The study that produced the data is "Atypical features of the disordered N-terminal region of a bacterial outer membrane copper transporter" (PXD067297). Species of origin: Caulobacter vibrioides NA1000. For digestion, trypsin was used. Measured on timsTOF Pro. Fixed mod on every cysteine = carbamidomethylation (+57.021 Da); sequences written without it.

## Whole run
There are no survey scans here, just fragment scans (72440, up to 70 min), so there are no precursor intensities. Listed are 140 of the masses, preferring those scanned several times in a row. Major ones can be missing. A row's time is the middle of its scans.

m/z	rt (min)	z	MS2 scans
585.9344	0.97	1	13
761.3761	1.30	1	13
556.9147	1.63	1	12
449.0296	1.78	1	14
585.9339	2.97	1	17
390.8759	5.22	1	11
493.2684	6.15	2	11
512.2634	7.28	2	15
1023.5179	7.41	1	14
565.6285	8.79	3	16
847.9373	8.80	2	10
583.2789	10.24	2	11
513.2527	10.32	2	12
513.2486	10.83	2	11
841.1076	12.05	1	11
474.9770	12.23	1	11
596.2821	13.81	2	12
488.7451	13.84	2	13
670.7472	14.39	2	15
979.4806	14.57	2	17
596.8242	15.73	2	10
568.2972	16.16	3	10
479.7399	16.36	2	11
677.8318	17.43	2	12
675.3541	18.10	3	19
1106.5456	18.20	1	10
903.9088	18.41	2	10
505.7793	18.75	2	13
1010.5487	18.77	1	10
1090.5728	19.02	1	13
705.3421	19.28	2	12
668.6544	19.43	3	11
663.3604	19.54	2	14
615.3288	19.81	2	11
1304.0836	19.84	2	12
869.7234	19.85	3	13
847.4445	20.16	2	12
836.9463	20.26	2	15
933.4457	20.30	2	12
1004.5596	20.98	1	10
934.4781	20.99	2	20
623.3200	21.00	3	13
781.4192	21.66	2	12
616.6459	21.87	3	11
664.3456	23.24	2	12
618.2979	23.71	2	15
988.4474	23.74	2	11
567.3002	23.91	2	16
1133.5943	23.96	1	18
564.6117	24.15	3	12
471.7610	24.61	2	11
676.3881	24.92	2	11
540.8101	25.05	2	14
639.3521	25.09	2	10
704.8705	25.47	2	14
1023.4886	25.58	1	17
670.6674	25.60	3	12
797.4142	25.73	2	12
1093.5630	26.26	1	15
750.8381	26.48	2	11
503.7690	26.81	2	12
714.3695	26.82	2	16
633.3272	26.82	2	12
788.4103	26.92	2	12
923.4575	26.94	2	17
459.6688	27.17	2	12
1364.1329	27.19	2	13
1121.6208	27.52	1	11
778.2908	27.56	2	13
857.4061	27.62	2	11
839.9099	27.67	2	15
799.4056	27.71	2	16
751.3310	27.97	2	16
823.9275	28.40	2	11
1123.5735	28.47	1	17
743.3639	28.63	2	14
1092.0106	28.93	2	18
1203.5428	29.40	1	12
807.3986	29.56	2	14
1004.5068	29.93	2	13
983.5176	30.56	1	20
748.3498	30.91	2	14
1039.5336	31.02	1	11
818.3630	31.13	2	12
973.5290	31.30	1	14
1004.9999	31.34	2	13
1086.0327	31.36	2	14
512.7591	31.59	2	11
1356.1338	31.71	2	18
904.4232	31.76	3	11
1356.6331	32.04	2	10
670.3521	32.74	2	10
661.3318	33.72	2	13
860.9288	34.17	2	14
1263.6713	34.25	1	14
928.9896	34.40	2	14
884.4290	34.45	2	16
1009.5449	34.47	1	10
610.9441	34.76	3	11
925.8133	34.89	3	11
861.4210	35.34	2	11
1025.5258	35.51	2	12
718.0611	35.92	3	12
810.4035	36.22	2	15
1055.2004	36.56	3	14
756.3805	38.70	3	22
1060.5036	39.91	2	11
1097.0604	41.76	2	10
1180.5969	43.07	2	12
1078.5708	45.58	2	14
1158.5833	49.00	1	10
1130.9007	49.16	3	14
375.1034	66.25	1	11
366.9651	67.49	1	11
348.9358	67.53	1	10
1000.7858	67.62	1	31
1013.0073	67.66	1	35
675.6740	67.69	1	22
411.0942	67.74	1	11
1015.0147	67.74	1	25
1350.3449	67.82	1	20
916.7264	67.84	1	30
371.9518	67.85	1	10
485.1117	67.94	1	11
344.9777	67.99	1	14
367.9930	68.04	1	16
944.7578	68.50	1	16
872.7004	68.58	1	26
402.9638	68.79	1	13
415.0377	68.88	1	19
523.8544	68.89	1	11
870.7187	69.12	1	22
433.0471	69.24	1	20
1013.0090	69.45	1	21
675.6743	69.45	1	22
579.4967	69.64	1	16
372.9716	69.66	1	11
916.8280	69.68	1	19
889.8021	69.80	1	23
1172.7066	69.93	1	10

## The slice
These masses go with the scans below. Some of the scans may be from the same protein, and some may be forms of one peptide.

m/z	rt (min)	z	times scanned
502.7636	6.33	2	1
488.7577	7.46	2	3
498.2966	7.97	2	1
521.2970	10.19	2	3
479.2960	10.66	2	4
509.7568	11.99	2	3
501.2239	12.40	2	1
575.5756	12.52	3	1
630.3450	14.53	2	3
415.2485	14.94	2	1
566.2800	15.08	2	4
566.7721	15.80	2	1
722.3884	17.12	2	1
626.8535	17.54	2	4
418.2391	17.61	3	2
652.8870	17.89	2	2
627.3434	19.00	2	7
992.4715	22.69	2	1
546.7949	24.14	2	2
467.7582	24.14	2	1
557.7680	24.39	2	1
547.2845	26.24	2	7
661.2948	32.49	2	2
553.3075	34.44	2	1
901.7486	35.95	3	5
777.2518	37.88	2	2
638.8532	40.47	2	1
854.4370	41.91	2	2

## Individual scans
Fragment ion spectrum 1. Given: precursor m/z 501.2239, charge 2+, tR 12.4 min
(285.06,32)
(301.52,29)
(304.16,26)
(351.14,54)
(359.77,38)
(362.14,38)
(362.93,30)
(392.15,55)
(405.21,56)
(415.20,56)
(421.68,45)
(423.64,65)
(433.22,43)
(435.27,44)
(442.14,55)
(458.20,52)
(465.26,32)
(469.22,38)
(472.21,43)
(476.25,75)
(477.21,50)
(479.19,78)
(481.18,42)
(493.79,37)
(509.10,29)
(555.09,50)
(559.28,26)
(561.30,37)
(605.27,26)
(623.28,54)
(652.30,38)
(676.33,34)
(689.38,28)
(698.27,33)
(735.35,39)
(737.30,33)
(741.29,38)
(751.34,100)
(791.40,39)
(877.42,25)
Fragment annotation:
304.16 y2 +ER
405.21 y3 +T
476.25 y4 +A
623.28 y5 +M[+15.9949]
751.34 y6 +Q
698.27 b6
559.28 y5-CH4SO
605.27 y5-H2O
362.14 b3-NH3
469.22 p-CH4SO++
ID: SYQM[+15.9949]ATER [0.99]
Protein: Glycosyltransferase (CCNA_00466, A0A0H3C5G9)

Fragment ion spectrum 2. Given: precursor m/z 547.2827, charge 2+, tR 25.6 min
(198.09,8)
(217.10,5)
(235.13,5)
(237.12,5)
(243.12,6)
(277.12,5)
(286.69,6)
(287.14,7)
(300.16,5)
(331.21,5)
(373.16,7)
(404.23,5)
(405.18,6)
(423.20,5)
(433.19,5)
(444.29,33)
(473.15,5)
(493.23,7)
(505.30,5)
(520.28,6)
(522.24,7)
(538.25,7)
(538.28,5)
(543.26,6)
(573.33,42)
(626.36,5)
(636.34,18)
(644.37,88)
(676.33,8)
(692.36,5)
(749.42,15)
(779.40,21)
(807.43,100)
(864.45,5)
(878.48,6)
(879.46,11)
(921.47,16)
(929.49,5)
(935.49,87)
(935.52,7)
Fragment annotation:
331.21 y3 +VGR
444.29 y4 +L
573.33 y5 +Q[+0.9840]
644.37 y6 +A
807.43 y7 +Y
404.23 y7++
878.48 y8 +A
935.49 y9 +G
287.14 b4
538.28 p-H2O++
ID: SAGAYAQ[+0.9840]LVGR [0.99]
Protein: Large ribosomal subunit protein uL2 (rplB, B8H4D7)

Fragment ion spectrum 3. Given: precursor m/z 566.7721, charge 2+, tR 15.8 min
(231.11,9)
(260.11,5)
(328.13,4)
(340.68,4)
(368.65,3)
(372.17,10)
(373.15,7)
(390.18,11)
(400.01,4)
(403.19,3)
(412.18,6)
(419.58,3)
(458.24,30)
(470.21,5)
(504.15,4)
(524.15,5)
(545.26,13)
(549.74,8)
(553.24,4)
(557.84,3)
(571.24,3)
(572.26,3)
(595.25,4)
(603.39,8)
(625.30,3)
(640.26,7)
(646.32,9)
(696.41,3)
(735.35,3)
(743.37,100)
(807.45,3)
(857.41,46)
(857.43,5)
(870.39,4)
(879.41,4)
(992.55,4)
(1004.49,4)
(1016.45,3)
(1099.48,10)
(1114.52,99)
Fragment annotation:
458.24 y4
545.26 y5 +S
646.32 y6 +T
743.37 y7 +P
857.41 y8 +N
1004.49 y9 +F
390.18 b3 +QFN
372.17 b3-H2O
373.15 b3-NH3
470.21 b4-NH3
ID: QFNPTSPGQ[+0.9840]R [0.95]
Protein: Large ribosomal subunit protein uL2 (rplB, B8H4D7)

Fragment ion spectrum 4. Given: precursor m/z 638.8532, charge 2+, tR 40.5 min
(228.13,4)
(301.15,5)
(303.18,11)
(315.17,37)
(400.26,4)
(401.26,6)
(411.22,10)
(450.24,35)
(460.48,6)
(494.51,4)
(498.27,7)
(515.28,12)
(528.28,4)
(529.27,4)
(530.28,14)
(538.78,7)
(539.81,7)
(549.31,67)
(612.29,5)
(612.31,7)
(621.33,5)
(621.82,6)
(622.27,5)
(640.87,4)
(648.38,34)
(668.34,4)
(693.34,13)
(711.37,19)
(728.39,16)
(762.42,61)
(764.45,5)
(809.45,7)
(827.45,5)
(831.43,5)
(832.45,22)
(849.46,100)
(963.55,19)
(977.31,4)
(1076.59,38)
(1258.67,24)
Fragment annotation:
303.18 y3 +AGR
450.24 y4 +F
549.31 y5 +V
648.38 y6 +V
762.42 y7 +N
849.46 y8 +S
1076.59 y10 +NL
315.17 b3 +SLN
515.28 b5 +LS
728.39 b7 +NV
827.45 b8 +V
831.43 y8-H2O
832.45 y8-NH3
530.28 y10-NH3++
411.22 b4-NH3
612.29 b6-NH3
711.37 b7-NH3
809.45 b8-H2O
228.13 LN internal
301.15 SNV internal
ID: SLNLSNVVFAGR [0.99]
Protein: Glycosyltransferase (CCNA_00466, A0A0H3C5G9)

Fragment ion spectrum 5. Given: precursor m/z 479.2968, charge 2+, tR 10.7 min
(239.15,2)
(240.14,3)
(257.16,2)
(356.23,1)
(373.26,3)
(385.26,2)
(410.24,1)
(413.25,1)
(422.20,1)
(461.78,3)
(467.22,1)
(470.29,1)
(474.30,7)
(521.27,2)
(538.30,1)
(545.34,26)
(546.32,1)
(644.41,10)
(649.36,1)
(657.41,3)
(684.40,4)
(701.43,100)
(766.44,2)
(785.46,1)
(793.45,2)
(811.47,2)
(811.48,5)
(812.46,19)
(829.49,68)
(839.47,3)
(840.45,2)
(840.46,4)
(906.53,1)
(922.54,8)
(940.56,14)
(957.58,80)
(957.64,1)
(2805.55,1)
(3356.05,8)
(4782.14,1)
Fragment annotation:
373.26 y3 +VVR
474.30 y4 +T
545.34 y5 +A
644.41 y6 +V
701.43 y7 +G
829.49 y8 +Q
257.16 b2 +KQ
413.25 b4 +GV
684.40 b7 +ATV
356.23 y3-NH3
811.48 y8-H2O
812.46 y8-NH3
239.15 b2-H2O
240.14 b2-NH3
766.44 b8-NH3
385.26 a4
470.29 p-H2O++
957.58 p
ID: KQGVATVVR [0.99]
Protein: Large ribosomal subunit protein uL2 (rplB, B8H4D7)

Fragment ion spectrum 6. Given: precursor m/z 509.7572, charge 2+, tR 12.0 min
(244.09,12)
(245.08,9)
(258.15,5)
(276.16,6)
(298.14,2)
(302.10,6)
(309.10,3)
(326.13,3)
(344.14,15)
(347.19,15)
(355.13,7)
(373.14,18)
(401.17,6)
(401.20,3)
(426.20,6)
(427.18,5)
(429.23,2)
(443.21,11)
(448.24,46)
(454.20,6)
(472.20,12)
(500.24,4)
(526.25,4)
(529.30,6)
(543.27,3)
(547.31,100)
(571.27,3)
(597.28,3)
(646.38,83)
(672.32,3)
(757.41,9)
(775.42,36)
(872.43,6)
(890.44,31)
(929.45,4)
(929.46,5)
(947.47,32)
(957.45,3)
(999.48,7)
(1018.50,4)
Fragment annotation:
276.16 y2 +EK
347.19 y3 +A
448.24 y4 +T
547.31 y5 +V
646.38 y6 +V
775.42 y7 +E
890.44 y8 +D
947.47 y9 +G
244.09 b3 +AGD
373.14 b4 +E
472.20 b5 +V
571.27 b6 +V
672.32 b7 +T
258.15 y2-H2O
529.30 y5-H2O
757.41 y7-H2O
872.43 y8-H2O
929.46 y9-H2O
355.13 b4-H2O
454.20 b5-H2O
1018.50 p
245.08 DE internal
302.10 GDE internal
401.17 GDEV internal
401.20 VTAE internal
ID: AGDEVVTAEK [0.99]
Protein: Large ribosomal subunit protein uL2 (rplB, B8H4D7)

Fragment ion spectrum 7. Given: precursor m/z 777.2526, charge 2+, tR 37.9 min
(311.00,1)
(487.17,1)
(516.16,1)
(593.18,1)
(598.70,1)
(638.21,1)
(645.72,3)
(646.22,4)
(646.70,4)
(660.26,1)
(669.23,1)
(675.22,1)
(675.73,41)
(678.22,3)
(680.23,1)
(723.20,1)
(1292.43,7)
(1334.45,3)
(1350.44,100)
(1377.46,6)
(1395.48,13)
Fragment annotation: no assignments
ID: no confident match

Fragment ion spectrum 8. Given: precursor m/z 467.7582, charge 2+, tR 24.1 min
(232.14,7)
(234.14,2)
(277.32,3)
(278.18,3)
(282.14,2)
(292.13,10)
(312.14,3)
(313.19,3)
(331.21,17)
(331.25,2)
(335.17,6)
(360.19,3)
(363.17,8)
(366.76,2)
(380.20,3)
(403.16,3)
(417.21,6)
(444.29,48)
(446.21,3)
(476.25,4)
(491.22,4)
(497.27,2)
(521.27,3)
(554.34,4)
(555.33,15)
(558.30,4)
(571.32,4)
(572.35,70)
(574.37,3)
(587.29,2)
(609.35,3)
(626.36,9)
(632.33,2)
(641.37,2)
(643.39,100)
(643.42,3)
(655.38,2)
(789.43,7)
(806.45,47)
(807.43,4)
Fragment annotation:
232.14 y2 +GR
331.21 y3 +V
444.29 y4 +L
572.35 y5 +Q
643.39 y6 +A
806.45 y7 +Y
292.13 b3 +GAY
363.17 b4 +A
491.22 b5 +Q
555.33 y5-NH3
626.36 y6-NH3
789.43 y7-NH3
587.29 b6-NH3
335.17 a4
313.19 AQL internal
476.25 YAQL internal
ID: GAYAQLVGR [0.99]
Protein: Large ribosomal subunit protein uL2 (rplB, B8H4D7)

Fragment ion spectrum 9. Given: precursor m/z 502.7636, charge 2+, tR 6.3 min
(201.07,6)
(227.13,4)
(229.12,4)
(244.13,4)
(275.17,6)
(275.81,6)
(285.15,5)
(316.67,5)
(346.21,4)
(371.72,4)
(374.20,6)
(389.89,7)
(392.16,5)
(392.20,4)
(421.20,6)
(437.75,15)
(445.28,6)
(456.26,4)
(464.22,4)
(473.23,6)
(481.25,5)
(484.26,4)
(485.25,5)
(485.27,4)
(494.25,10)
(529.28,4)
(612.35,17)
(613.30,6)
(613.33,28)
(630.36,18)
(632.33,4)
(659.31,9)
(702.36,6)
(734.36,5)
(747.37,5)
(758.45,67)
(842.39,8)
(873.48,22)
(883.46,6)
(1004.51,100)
Fragment annotation:
275.17 y2 +QK
346.21 y3 +A
445.28 y4 +V
630.36 y6 +QG
758.45 y7 +K
873.48 y8 +D
659.31 b6
485.27 y5-NH3
613.33 y6-NH3
421.20 b8-NH3++
494.25 p-NH3++
1004.51 p
285.15 QGV internal
ID: MDKQGVAQK [0.99]
Protein: Glycosyltransferase (CCNA_00466, A0A0H3C5G9)

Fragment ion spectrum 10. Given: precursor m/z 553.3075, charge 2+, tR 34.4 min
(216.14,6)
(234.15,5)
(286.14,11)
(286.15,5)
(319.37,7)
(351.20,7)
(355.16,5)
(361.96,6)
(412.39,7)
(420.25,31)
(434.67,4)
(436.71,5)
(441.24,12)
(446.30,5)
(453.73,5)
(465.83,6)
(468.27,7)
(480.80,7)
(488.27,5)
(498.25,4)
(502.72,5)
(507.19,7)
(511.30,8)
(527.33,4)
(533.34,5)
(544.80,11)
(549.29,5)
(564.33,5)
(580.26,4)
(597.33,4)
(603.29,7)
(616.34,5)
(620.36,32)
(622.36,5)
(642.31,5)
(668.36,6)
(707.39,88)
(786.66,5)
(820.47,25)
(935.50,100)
Fragment annotation:
234.15 y2 +SK
420.25 y4 +SV
533.34 y5 +L
620.36 y6 +S
707.39 y7 +S
820.47 y8 +L
935.50 y9 +D
286.14 b3 +GID
216.14 y2-H2O
668.36 b7-H2O
544.80 p-NH3++
ID: GIDLSSLSVSK [0.50]; or GLDLSSLSVSK [0.50]
The sequence fits with Ile and with Leu.
Protein: 3D domain-containing protein (CCNA_01181, A0A0H3C8U5)

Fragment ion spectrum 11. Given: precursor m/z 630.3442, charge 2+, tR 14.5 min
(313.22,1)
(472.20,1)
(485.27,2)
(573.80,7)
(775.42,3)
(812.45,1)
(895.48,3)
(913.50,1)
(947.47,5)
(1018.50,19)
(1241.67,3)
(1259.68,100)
Relative to scan 6, this peptide measures about 241.17 Da heavier. Shared peaks include that scan's y7 and y9. Shifted by that mass: that scan's b3 to 485.27 (b5 here), b6 to 812.45 (b8 here), b7 to 913.50 (b9 here).
Fragment annotation:
775.42 y7
947.47 y9 +GD
1018.50 y10 +A
573.80 y11++ +K
313.22 b3 +LKA
485.27 b5 +GD
812.45 b8 +EVV
913.50 b9 +T
1259.68 p
ID: LKAGDEVVTAEK [0.99]
Protein: Large ribosomal subunit protein uL2 (rplB, B8H4D7)

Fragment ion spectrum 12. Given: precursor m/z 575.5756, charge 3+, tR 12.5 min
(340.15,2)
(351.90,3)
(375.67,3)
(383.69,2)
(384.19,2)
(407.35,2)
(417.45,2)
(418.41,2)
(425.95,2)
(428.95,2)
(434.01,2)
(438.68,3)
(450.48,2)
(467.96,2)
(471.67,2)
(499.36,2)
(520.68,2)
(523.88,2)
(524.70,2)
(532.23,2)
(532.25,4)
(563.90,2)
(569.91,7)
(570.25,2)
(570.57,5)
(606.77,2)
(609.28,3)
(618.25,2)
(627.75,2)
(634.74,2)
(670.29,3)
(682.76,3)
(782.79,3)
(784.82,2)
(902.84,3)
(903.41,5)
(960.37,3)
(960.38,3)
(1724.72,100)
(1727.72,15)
Fragment annotation:
532.25 y6
383.69 y8++ +PH
903.41 y9 +H
784.82 y15++
682.76 b14++
618.25 y12-NH3++
471.67 b9-NH3++
569.91 p-NH3+++
1724.72 p
ID: GVAMNPVDHPHGGGEGR, carrying a calcium ion in place of two protons (+37.947 Da) at an undetermined site [0.40]
Protein: Large ribosomal subunit protein uL2 (rplB, B8H4D7), if the peptide is right

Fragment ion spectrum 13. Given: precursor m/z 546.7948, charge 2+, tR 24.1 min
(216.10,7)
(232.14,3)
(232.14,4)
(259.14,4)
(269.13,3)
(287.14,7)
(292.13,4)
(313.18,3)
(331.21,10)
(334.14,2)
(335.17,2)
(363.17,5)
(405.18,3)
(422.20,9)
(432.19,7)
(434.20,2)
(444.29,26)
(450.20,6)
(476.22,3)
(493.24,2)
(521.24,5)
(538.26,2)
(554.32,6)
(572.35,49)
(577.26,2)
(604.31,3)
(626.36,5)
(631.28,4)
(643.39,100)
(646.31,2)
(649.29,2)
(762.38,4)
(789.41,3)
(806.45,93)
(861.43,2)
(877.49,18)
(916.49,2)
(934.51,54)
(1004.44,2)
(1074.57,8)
Relative to scan 2, this peptide measures about 0.98 Da lighter. Shared peaks include scan 2's b4, y3 and y4. Moved by the same mass: scan 2's y5 to 572.35, y6 to 643.39, y7 to 806.45, y8 to 877.49, y9 to 934.51.
Fragment annotation:
232.14 y2 +GR
331.21 y3 +V
444.29 y4 +L
572.35 y5 +Q
643.39 y6 +A
806.45 y7 +Y
877.49 y8 +A
934.51 y9 +G
216.10 b3 +SAG
287.14 b4 +A
450.20 b5 +Y
521.24 b6 +A
649.29 b7 +Q
762.38 b8 +L
626.36 y6-NH3
269.13 b4-H2O
432.19 b5-H2O
631.28 b7-H2O
422.20 a5
493.24 a6
292.13 GAY internal
363.17 YAQ internal
434.20 AYAQ internal
ID: SAGAYAQLVGR [0.99]
Protein: Large ribosomal subunit protein uL2 (rplB, B8H4D7)

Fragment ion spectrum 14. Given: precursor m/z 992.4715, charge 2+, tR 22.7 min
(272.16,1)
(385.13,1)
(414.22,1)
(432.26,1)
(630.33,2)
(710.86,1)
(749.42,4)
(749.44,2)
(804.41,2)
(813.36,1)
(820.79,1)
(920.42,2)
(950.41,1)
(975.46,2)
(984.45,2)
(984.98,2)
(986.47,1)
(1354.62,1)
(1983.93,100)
Fragment annotation:
804.41 y7
1354.62 y12
630.33 b7
1983.93 p
ID: MATVGAVSNPDHMNQNLGK [0.60]
Protein: Large ribosomal subunit protein uL2 (rplB, B8H4D7), if the peptide is right

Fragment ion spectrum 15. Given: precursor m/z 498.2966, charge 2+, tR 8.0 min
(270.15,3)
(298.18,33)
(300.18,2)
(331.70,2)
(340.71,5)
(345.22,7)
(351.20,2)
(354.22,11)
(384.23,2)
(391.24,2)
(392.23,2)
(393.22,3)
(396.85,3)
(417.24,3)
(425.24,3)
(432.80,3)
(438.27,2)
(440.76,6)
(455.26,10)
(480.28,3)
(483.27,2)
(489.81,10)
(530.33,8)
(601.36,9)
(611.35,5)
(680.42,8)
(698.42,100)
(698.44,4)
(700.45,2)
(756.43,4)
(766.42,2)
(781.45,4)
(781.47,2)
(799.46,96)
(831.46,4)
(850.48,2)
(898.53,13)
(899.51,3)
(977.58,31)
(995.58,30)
Fragment annotation:
345.22 y3 +PTK
530.33 y5 +GK
601.36 y6 +A
698.42 y7 +P
799.46 y8 +T
898.53 y9 +V
298.18 b3 +PVT
425.24 b9++
680.42 y7-H2O
340.71 y7-H2O++
781.45 y8-H2O
391.24 y8-H2O++
440.76 y9-H2O++
831.46 b9-H2O
995.58 p
270.15 TPA internal
384.23 GKPT internal
ID: PVTPAGKPTK [0.99]
Protein: Large ribosomal subunit protein uL2 (rplB, B8H4D7)

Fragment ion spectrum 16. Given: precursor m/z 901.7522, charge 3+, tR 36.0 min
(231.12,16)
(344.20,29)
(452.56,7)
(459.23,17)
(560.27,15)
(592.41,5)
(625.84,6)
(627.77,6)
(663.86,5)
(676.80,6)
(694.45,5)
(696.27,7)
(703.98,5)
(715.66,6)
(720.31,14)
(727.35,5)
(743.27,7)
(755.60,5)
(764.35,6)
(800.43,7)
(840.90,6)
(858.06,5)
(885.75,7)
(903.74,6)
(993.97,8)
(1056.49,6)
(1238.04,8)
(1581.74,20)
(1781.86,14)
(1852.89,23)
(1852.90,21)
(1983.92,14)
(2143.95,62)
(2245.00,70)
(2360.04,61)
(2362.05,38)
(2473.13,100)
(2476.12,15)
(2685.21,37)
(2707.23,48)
Fragment annotation:
1056.49 y9
727.35 y13++
1581.74 y15 +GA
840.90 y16++ +V
1781.86 y17 +T
1852.90 y18 +A
1983.92 y19 +M
2143.95 y20 +C
2245.00 y21 +T
2360.04 y22 +D
2473.13 y23 +L
858.06 y24+++ +V
231.12 b2 +MV
344.20 b3 +L
459.23 b4 +D
560.27 b5 +T
720.31 b6 +C
ID: MVLDTCMATVGAVSNPDHMNQNLGK [0.90]
Protein: Large ribosomal subunit protein uL2 (rplB, B8H4D7)

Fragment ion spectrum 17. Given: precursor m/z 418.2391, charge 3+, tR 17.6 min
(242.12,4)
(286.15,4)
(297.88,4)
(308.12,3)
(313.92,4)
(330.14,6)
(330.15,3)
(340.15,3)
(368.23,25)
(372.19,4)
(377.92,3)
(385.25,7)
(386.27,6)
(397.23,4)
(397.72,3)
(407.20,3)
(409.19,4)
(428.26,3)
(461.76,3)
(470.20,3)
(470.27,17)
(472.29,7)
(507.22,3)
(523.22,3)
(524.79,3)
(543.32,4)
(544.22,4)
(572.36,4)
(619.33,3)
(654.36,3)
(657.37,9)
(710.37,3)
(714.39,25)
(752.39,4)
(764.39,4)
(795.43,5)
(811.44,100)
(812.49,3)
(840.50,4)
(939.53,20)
Fragment annotation:
385.25 y3 +PLR
472.29 y4 +S
543.32 y5 +A
657.37 y6 +N
714.39 y7 +G
811.44 y8 +P
939.53 y9 +K
470.27 y9++
710.37 b7
368.23 y3-NH3
397.72 y8-NH3++
461.76 y9-NH3++
764.39 b8-NH3
330.14 GNAS internal
ID: VDVKPGNASPLR [0.99]
Protein: Large ribosomal subunit protein uL2 (rplB, B8H4D7)

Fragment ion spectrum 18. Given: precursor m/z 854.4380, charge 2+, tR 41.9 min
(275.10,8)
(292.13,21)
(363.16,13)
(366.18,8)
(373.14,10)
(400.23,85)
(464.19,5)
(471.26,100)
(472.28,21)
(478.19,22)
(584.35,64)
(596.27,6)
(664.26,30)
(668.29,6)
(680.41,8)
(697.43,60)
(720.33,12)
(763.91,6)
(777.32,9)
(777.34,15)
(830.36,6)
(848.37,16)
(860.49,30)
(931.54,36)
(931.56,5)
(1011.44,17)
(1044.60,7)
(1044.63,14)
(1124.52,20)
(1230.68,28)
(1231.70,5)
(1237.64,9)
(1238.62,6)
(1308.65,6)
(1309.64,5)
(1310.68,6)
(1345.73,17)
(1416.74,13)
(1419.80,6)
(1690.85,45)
Fragment annotation:
400.23 y3 +PQR
471.26 y4 +A
584.35 y5 +L
697.43 y6 +I
860.49 y7 +Y
931.54 y8 +A
1044.63 y9 +L
1230.68 y11 +GE
1345.73 y12 +D
1416.74 y13 +A
292.13 b2 +YQ
363.16 b3 +A
478.19 b4 +D
664.26 b6 +GE
777.34 b7 +L
848.37 b8 +A
1011.44 b9 +Y
1124.52 b10 +I
1308.65 b12 +LA
680.41 y6-NH3
763.91 y14-H2O++
275.10 b2-NH3
830.36 b8-H2O
ID: YQADGELAYILAPQR [0.99]
Protein: Large ribosomal subunit protein uL2 (rplB, B8H4D7)

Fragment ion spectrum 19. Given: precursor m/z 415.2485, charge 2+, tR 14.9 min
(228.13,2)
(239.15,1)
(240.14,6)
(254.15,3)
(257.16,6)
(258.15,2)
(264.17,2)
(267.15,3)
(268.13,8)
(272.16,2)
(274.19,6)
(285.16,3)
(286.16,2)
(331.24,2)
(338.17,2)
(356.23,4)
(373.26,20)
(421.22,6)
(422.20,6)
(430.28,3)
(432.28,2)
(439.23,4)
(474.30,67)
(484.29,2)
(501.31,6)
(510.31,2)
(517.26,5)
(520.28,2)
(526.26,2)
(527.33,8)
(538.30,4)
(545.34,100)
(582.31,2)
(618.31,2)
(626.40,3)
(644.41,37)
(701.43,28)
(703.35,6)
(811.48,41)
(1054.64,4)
Relative to scan 5, this peptide measures about 128.10 Da lighter. The peaks in common include that scan's y3, y4, y5, y6 and y7. Moved by the same mass: that scan's b4 to 285.16 (b3 here).
Fragment annotation:
274.19 y2 +VR
373.26 y3 +V
474.30 y4 +T
545.34 y5 +A
644.41 y6 +V
701.43 y7 +G
285.16 b3 +QGV
356.23 y3-NH3
527.33 y5-H2O
626.40 y6-H2O
267.15 b3-H2O
268.13 b3-NH3
439.23 b5-H2O
538.30 b6-H2O
257.16 a3
228.13 GVA internal
254.15 VAT-H2O internal
272.16 VAT internal
ID: QGVATVVR [0.99]
Protein: Large ribosomal subunit protein uL2 (rplB, B8H4D7)

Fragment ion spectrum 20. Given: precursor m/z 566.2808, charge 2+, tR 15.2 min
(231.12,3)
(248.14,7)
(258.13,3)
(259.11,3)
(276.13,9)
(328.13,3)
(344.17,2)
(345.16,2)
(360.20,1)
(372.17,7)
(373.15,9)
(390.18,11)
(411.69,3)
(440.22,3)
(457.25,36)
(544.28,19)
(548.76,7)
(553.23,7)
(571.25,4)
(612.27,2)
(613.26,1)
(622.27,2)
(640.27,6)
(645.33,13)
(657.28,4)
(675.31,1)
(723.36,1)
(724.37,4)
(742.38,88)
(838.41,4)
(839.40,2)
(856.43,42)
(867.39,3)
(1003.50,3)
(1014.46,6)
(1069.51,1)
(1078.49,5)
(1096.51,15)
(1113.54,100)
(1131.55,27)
Compared with scan 3, the neutral mass is about 0.98 Da lighter. The peaks in common include that scan's b3. Moved by the same mass: scan 3's y4 to 457.25, y5 to 544.28, y6 to 645.33, y7 to 742.38, y8 to 856.43.
Fragment annotation:
360.20 y3 +GQR
457.25 y4 +P
544.28 y5 +S
645.33 y6 +T
742.38 y7 +P
856.43 y8 +N
1003.50 y9 +F
276.13 b2 +QF
390.18 b3 +N
675.31 b6 +PTS
440.22 y4-NH3
724.37 y7-H2O
838.41 y8-H2O
839.40 y8-NH3
258.13 b2-H2O
259.11 b2-NH3
372.17 b3-H2O
373.15 b3-NH3
571.25 b5-NH3
248.14 a2
1131.55 p
ID: QFNPTSPGQR [0.99]
Protein: Large ribosomal subunit protein uL2 (rplB, B8H4D7)

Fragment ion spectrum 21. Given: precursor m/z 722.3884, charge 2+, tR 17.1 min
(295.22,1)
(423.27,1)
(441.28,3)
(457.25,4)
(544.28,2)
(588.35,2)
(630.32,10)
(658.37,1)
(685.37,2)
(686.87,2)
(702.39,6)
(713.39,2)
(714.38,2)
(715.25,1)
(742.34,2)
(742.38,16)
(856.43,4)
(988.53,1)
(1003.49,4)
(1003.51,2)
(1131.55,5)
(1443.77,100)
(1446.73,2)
Relative to scan 20, this peptide measures about 312.22 Da heavier. Recurring here: that scan's y4, y5, y7, y8 and y9. Moved by the same mass: that scan's b2 to 588.35 (b5 here), b3 to 702.39 (b6 here).
Fragment annotation:
457.25 y4
544.28 y5 +S
742.38 y7 +PT
856.43 y8 +N
1003.49 y9 +F
1131.55 y10 +Q
630.32 y11++ +K
686.87 y12++ +L
441.28 b4
588.35 b5 +F
702.39 b6 +N
295.22 b3-H2O
423.27 b4-H2O
685.37 b6-NH3
713.39 p-H2O++
1443.77 p
ID: ALKQFNPTSPGQR [0.99]
Protein: Large ribosomal subunit protein uL2 (rplB, B8H4D7)

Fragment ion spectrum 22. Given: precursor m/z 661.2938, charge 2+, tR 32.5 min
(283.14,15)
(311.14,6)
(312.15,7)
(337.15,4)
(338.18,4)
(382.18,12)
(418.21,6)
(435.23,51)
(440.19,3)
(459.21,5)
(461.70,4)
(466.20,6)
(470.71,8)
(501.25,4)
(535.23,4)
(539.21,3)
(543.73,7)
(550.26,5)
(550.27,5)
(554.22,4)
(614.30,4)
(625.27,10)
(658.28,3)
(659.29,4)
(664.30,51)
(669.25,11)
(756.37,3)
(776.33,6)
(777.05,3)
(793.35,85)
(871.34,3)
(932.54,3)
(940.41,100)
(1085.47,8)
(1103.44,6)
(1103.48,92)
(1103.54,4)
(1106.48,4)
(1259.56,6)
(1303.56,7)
Fragment annotation:
338.18 y2 +YR
435.23 y3 +P
550.26 y4 +D
664.30 y5 +N
793.35 y6 +E
940.41 y7 +F
470.71 y7++
1103.48 y8 +Y
382.18 b3 +AFY
658.28 b5 +FE
418.21 y3-NH3
776.33 y6-NH3
1085.47 y8-H2O
543.73 y8-NH3++
283.14 FY-CO internal
311.14 FY internal
554.22 YFEN internal
ID: AFYFENDPYR [0.99]
Protein: Glycosyltransferase (CCNA_00466, A0A0H3C5G9)

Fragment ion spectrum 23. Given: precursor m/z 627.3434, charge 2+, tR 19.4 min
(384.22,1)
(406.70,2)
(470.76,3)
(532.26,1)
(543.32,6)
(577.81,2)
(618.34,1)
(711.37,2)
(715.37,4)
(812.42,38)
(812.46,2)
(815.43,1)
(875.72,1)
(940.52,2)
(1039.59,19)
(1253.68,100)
Relative to scan 17, the neutral mass is about 0.98 Da heavier. The peaks in common include scan 17's y5. Moved by the same mass, divided by the ion's charge: scan 17's b7 to 711.37, y7 to 715.37, y8 to 812.42, y9 to 940.52, y9++ to 470.76.
Fragment annotation:
543.32 y5
715.37 y7 +GN[+0.9840]
812.42 y8 +P
940.52 y9 +K
470.76 y9++
1039.59 y10 +V
577.81 y11++ +D
711.37 b7
618.34 p-H2O++
1253.68 p
ID: VDVKPGN[+0.9840]ASPLR [0.98]
Protein: Large ribosomal subunit protein uL2 (rplB, B8H4D7)

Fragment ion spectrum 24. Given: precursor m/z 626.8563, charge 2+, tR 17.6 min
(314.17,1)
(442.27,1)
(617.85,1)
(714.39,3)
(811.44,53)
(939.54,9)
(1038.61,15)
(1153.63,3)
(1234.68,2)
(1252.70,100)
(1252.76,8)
Same neutral mass as scan 17, at another charge and at about the same time. Shared peaks include that scan's y7, y8 and y9.
Fragment annotation:
714.39 y7
811.44 y8 +P
939.54 y9 +K
1038.61 y10 +V
1153.63 y11 +D
314.17 b3 +VDV
442.27 b4 +K
617.85 p-H2O++
1252.70 p
ID: VDVKPGNASPLR [0.90]
Protein: Large ribosomal subunit protein uL2 (rplB, B8H4D7)

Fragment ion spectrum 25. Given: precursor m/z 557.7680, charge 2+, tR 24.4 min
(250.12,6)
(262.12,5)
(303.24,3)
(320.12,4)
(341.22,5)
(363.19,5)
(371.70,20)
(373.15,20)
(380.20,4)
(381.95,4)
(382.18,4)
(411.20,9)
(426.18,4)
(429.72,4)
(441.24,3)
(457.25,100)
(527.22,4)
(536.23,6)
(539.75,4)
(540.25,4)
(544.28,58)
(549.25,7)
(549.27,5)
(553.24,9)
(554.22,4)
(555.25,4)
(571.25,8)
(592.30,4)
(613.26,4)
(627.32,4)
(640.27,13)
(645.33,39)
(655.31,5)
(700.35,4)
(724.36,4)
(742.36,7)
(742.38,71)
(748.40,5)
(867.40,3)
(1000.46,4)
Compared with scan 20, the neutral mass is about 17.03 Da lighter. Shared peaks include scan 20's y4, y5, y6 and y7. Shifted by that mass: that scan's b3 to 373.15.
Fragment annotation:
457.25 y4
544.28 y5 +S
645.33 y6 +T
742.38 y7 +P
371.70 y7++
373.15 b3 +[-17.0265]-QFN
571.25 b5 +PT
627.32 y6-H2O
553.24 b5-H2O
554.22 b5-NH3
640.27 b6-H2O
549.25 p-NH3++
262.12 FN internal
ID: [-17.0265]-QFNPTSPGQR [0.90]
Protein: Large ribosomal subunit protein uL2 (rplB, B8H4D7)

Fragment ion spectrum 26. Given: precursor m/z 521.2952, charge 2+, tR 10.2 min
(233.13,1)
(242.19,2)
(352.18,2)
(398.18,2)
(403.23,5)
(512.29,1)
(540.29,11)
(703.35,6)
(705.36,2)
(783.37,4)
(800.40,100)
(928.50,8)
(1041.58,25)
Fragment annotation:
403.23 y3 +VER
540.29 y4 +H
703.35 y5 +Y
352.18 y5++
800.40 y6 +P
928.50 y7 +K
242.19 b2 +LK
783.37 y6-NH3
512.29 p-H2O++
1041.58 p
398.18 PYH internal
ID: LKPYHVER [0.99]
Protein: Glycosyltransferase (CCNA_00466, A0A0H3C5G9)

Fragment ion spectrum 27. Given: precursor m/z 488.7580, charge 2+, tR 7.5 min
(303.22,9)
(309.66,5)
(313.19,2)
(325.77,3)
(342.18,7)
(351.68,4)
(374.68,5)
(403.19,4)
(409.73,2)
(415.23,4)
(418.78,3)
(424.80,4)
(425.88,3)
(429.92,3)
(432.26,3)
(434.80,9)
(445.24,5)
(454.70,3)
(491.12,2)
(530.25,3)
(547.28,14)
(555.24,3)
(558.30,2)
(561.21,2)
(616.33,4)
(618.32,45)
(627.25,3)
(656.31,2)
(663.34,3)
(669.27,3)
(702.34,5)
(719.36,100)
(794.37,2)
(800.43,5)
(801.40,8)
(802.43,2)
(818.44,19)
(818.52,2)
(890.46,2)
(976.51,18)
Fragment annotation:
303.22 y2 +KR
432.26 y3 +E
547.28 y4 +D
618.32 y5 +A
309.66 y5++
719.36 y6 +T
818.44 y7 +V
409.73 y7++
445.24 y8++ +A
415.23 y3-NH3
530.25 y4-NH3
702.34 y6-NH3
800.43 y7-H2O
801.40 y7-NH3
976.51 p
ID: SAVTADEKR [0.99]
Protein: Aminobenzoyl-glutamate transport protein (CCNA_00782, A0A0H3C6A0)

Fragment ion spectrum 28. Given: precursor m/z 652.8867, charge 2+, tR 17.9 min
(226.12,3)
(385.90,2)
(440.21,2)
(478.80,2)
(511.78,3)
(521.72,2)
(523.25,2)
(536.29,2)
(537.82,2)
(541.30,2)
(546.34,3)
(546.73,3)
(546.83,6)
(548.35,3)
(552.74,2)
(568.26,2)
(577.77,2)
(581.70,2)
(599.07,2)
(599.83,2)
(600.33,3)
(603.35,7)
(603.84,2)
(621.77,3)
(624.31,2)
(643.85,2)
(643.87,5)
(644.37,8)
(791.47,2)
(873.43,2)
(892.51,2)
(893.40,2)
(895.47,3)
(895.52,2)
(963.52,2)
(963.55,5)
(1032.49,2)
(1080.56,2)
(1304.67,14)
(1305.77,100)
Fragment annotation:
548.35 y4
791.47 y6 +DK
892.51 y7 +T
963.55 y8 +A
546.34 y9++ +K
603.35 y10++ +N
537.82 y9-NH3++
643.87 p-H2O++
644.37 p-NH3++
ID: VNKATDKFIIR [0.99]
Protein: Large ribosomal subunit protein uL2 (rplB, B8H4D7)

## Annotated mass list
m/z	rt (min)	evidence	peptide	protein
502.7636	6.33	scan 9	MDKQGVAQK	Glycosyltransferase (A0A0H3C5G9)
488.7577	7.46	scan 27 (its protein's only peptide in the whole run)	SAVTADEKR	Aminobenzoyl-glutamate transport protein (A0A0H3C6A0) (rests on one peptide)
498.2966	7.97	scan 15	PVTPAGKPTK	rplB
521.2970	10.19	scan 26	LKPYHVER	Glycosyltransferase (A0A0H3C5G9)
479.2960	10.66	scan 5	KQGVATVVR	rplB
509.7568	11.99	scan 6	AGDEVVTAEK	rplB
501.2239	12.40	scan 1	SYQM[+15.9949]ATER	Glycosyltransferase (A0A0H3C5G9)
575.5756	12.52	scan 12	GVAMNPVDHPHGGGEGR and a calcium ion in place of two protons (+37.947 Da), position not fixed by the fragments (only a guess)	rplB, if the peptide is right
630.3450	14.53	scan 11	LKAGDEVVTAEK	rplB
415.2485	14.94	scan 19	QGVATVVR	rplB
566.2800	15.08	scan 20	QFNPTSPGQR	rplB
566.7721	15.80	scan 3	QFNPTSPGQ[+0.9840]R	rplB
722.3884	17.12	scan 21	ALKQFNPTSPGQR	rplB
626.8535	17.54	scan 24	VDVKPGNASPLR	rplB
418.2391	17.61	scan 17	VDVKPGNASPLR	rplB
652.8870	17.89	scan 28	VNKATDKFIIR	rplB
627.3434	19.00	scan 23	VDVKPGN[+0.9840]ASPLR	rplB
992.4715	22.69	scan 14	MATVGAVSNPDHMNQNLGK (uncertain)	rplB, if the peptide is right
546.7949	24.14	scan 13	SAGAYAQLVGR	rplB
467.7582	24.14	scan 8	GAYAQLVGR	rplB
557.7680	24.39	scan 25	[-17.0265]-QFNPTSPGQR	rplB
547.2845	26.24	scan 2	SAGAYAQ[+0.9840]LVGR	rplB
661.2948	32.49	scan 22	AFYFENDPYR	Glycosyltransferase (A0A0H3C5G9)
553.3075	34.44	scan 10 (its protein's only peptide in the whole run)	GIDLSSLSVSK (I or L uncertain)	3D domain-containing protein (A0A0H3C8U5) (rests on one peptide)
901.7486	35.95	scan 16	MVLDTCMATVGAVSNPDHMNQNLGK	rplB
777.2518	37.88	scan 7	unknown	-
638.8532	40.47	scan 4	SLNLSNVVFAGR	Glycosyltransferase (A0A0H3C5G9)
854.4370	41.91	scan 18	YQADGELAYILAPQR	rplB

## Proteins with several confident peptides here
- Scans 1, 4, 9, 22 and 26: 5 peptides of Glycosyltransferase (CCNA_00466, A0A0H3C5G9). These scans cover residues 63-70, 185-194, 236-244, 284-295 and 383-390 of its 414 residues.
- Scans 2, 3, 5, 6, 8, 11, 13, 15, 16, 17, 18, 19, 20, 21, 23, 24, 25 and 28: 13 peptides of Large ribosomal subunit protein uL2 (rplB, B8H4D7). These scans cover residues 2-14, 71-79, 95-133, 157-167, 183-207, 245-254 and 260-270 of its 279 residues. Scans 12 and 14 may belong here too.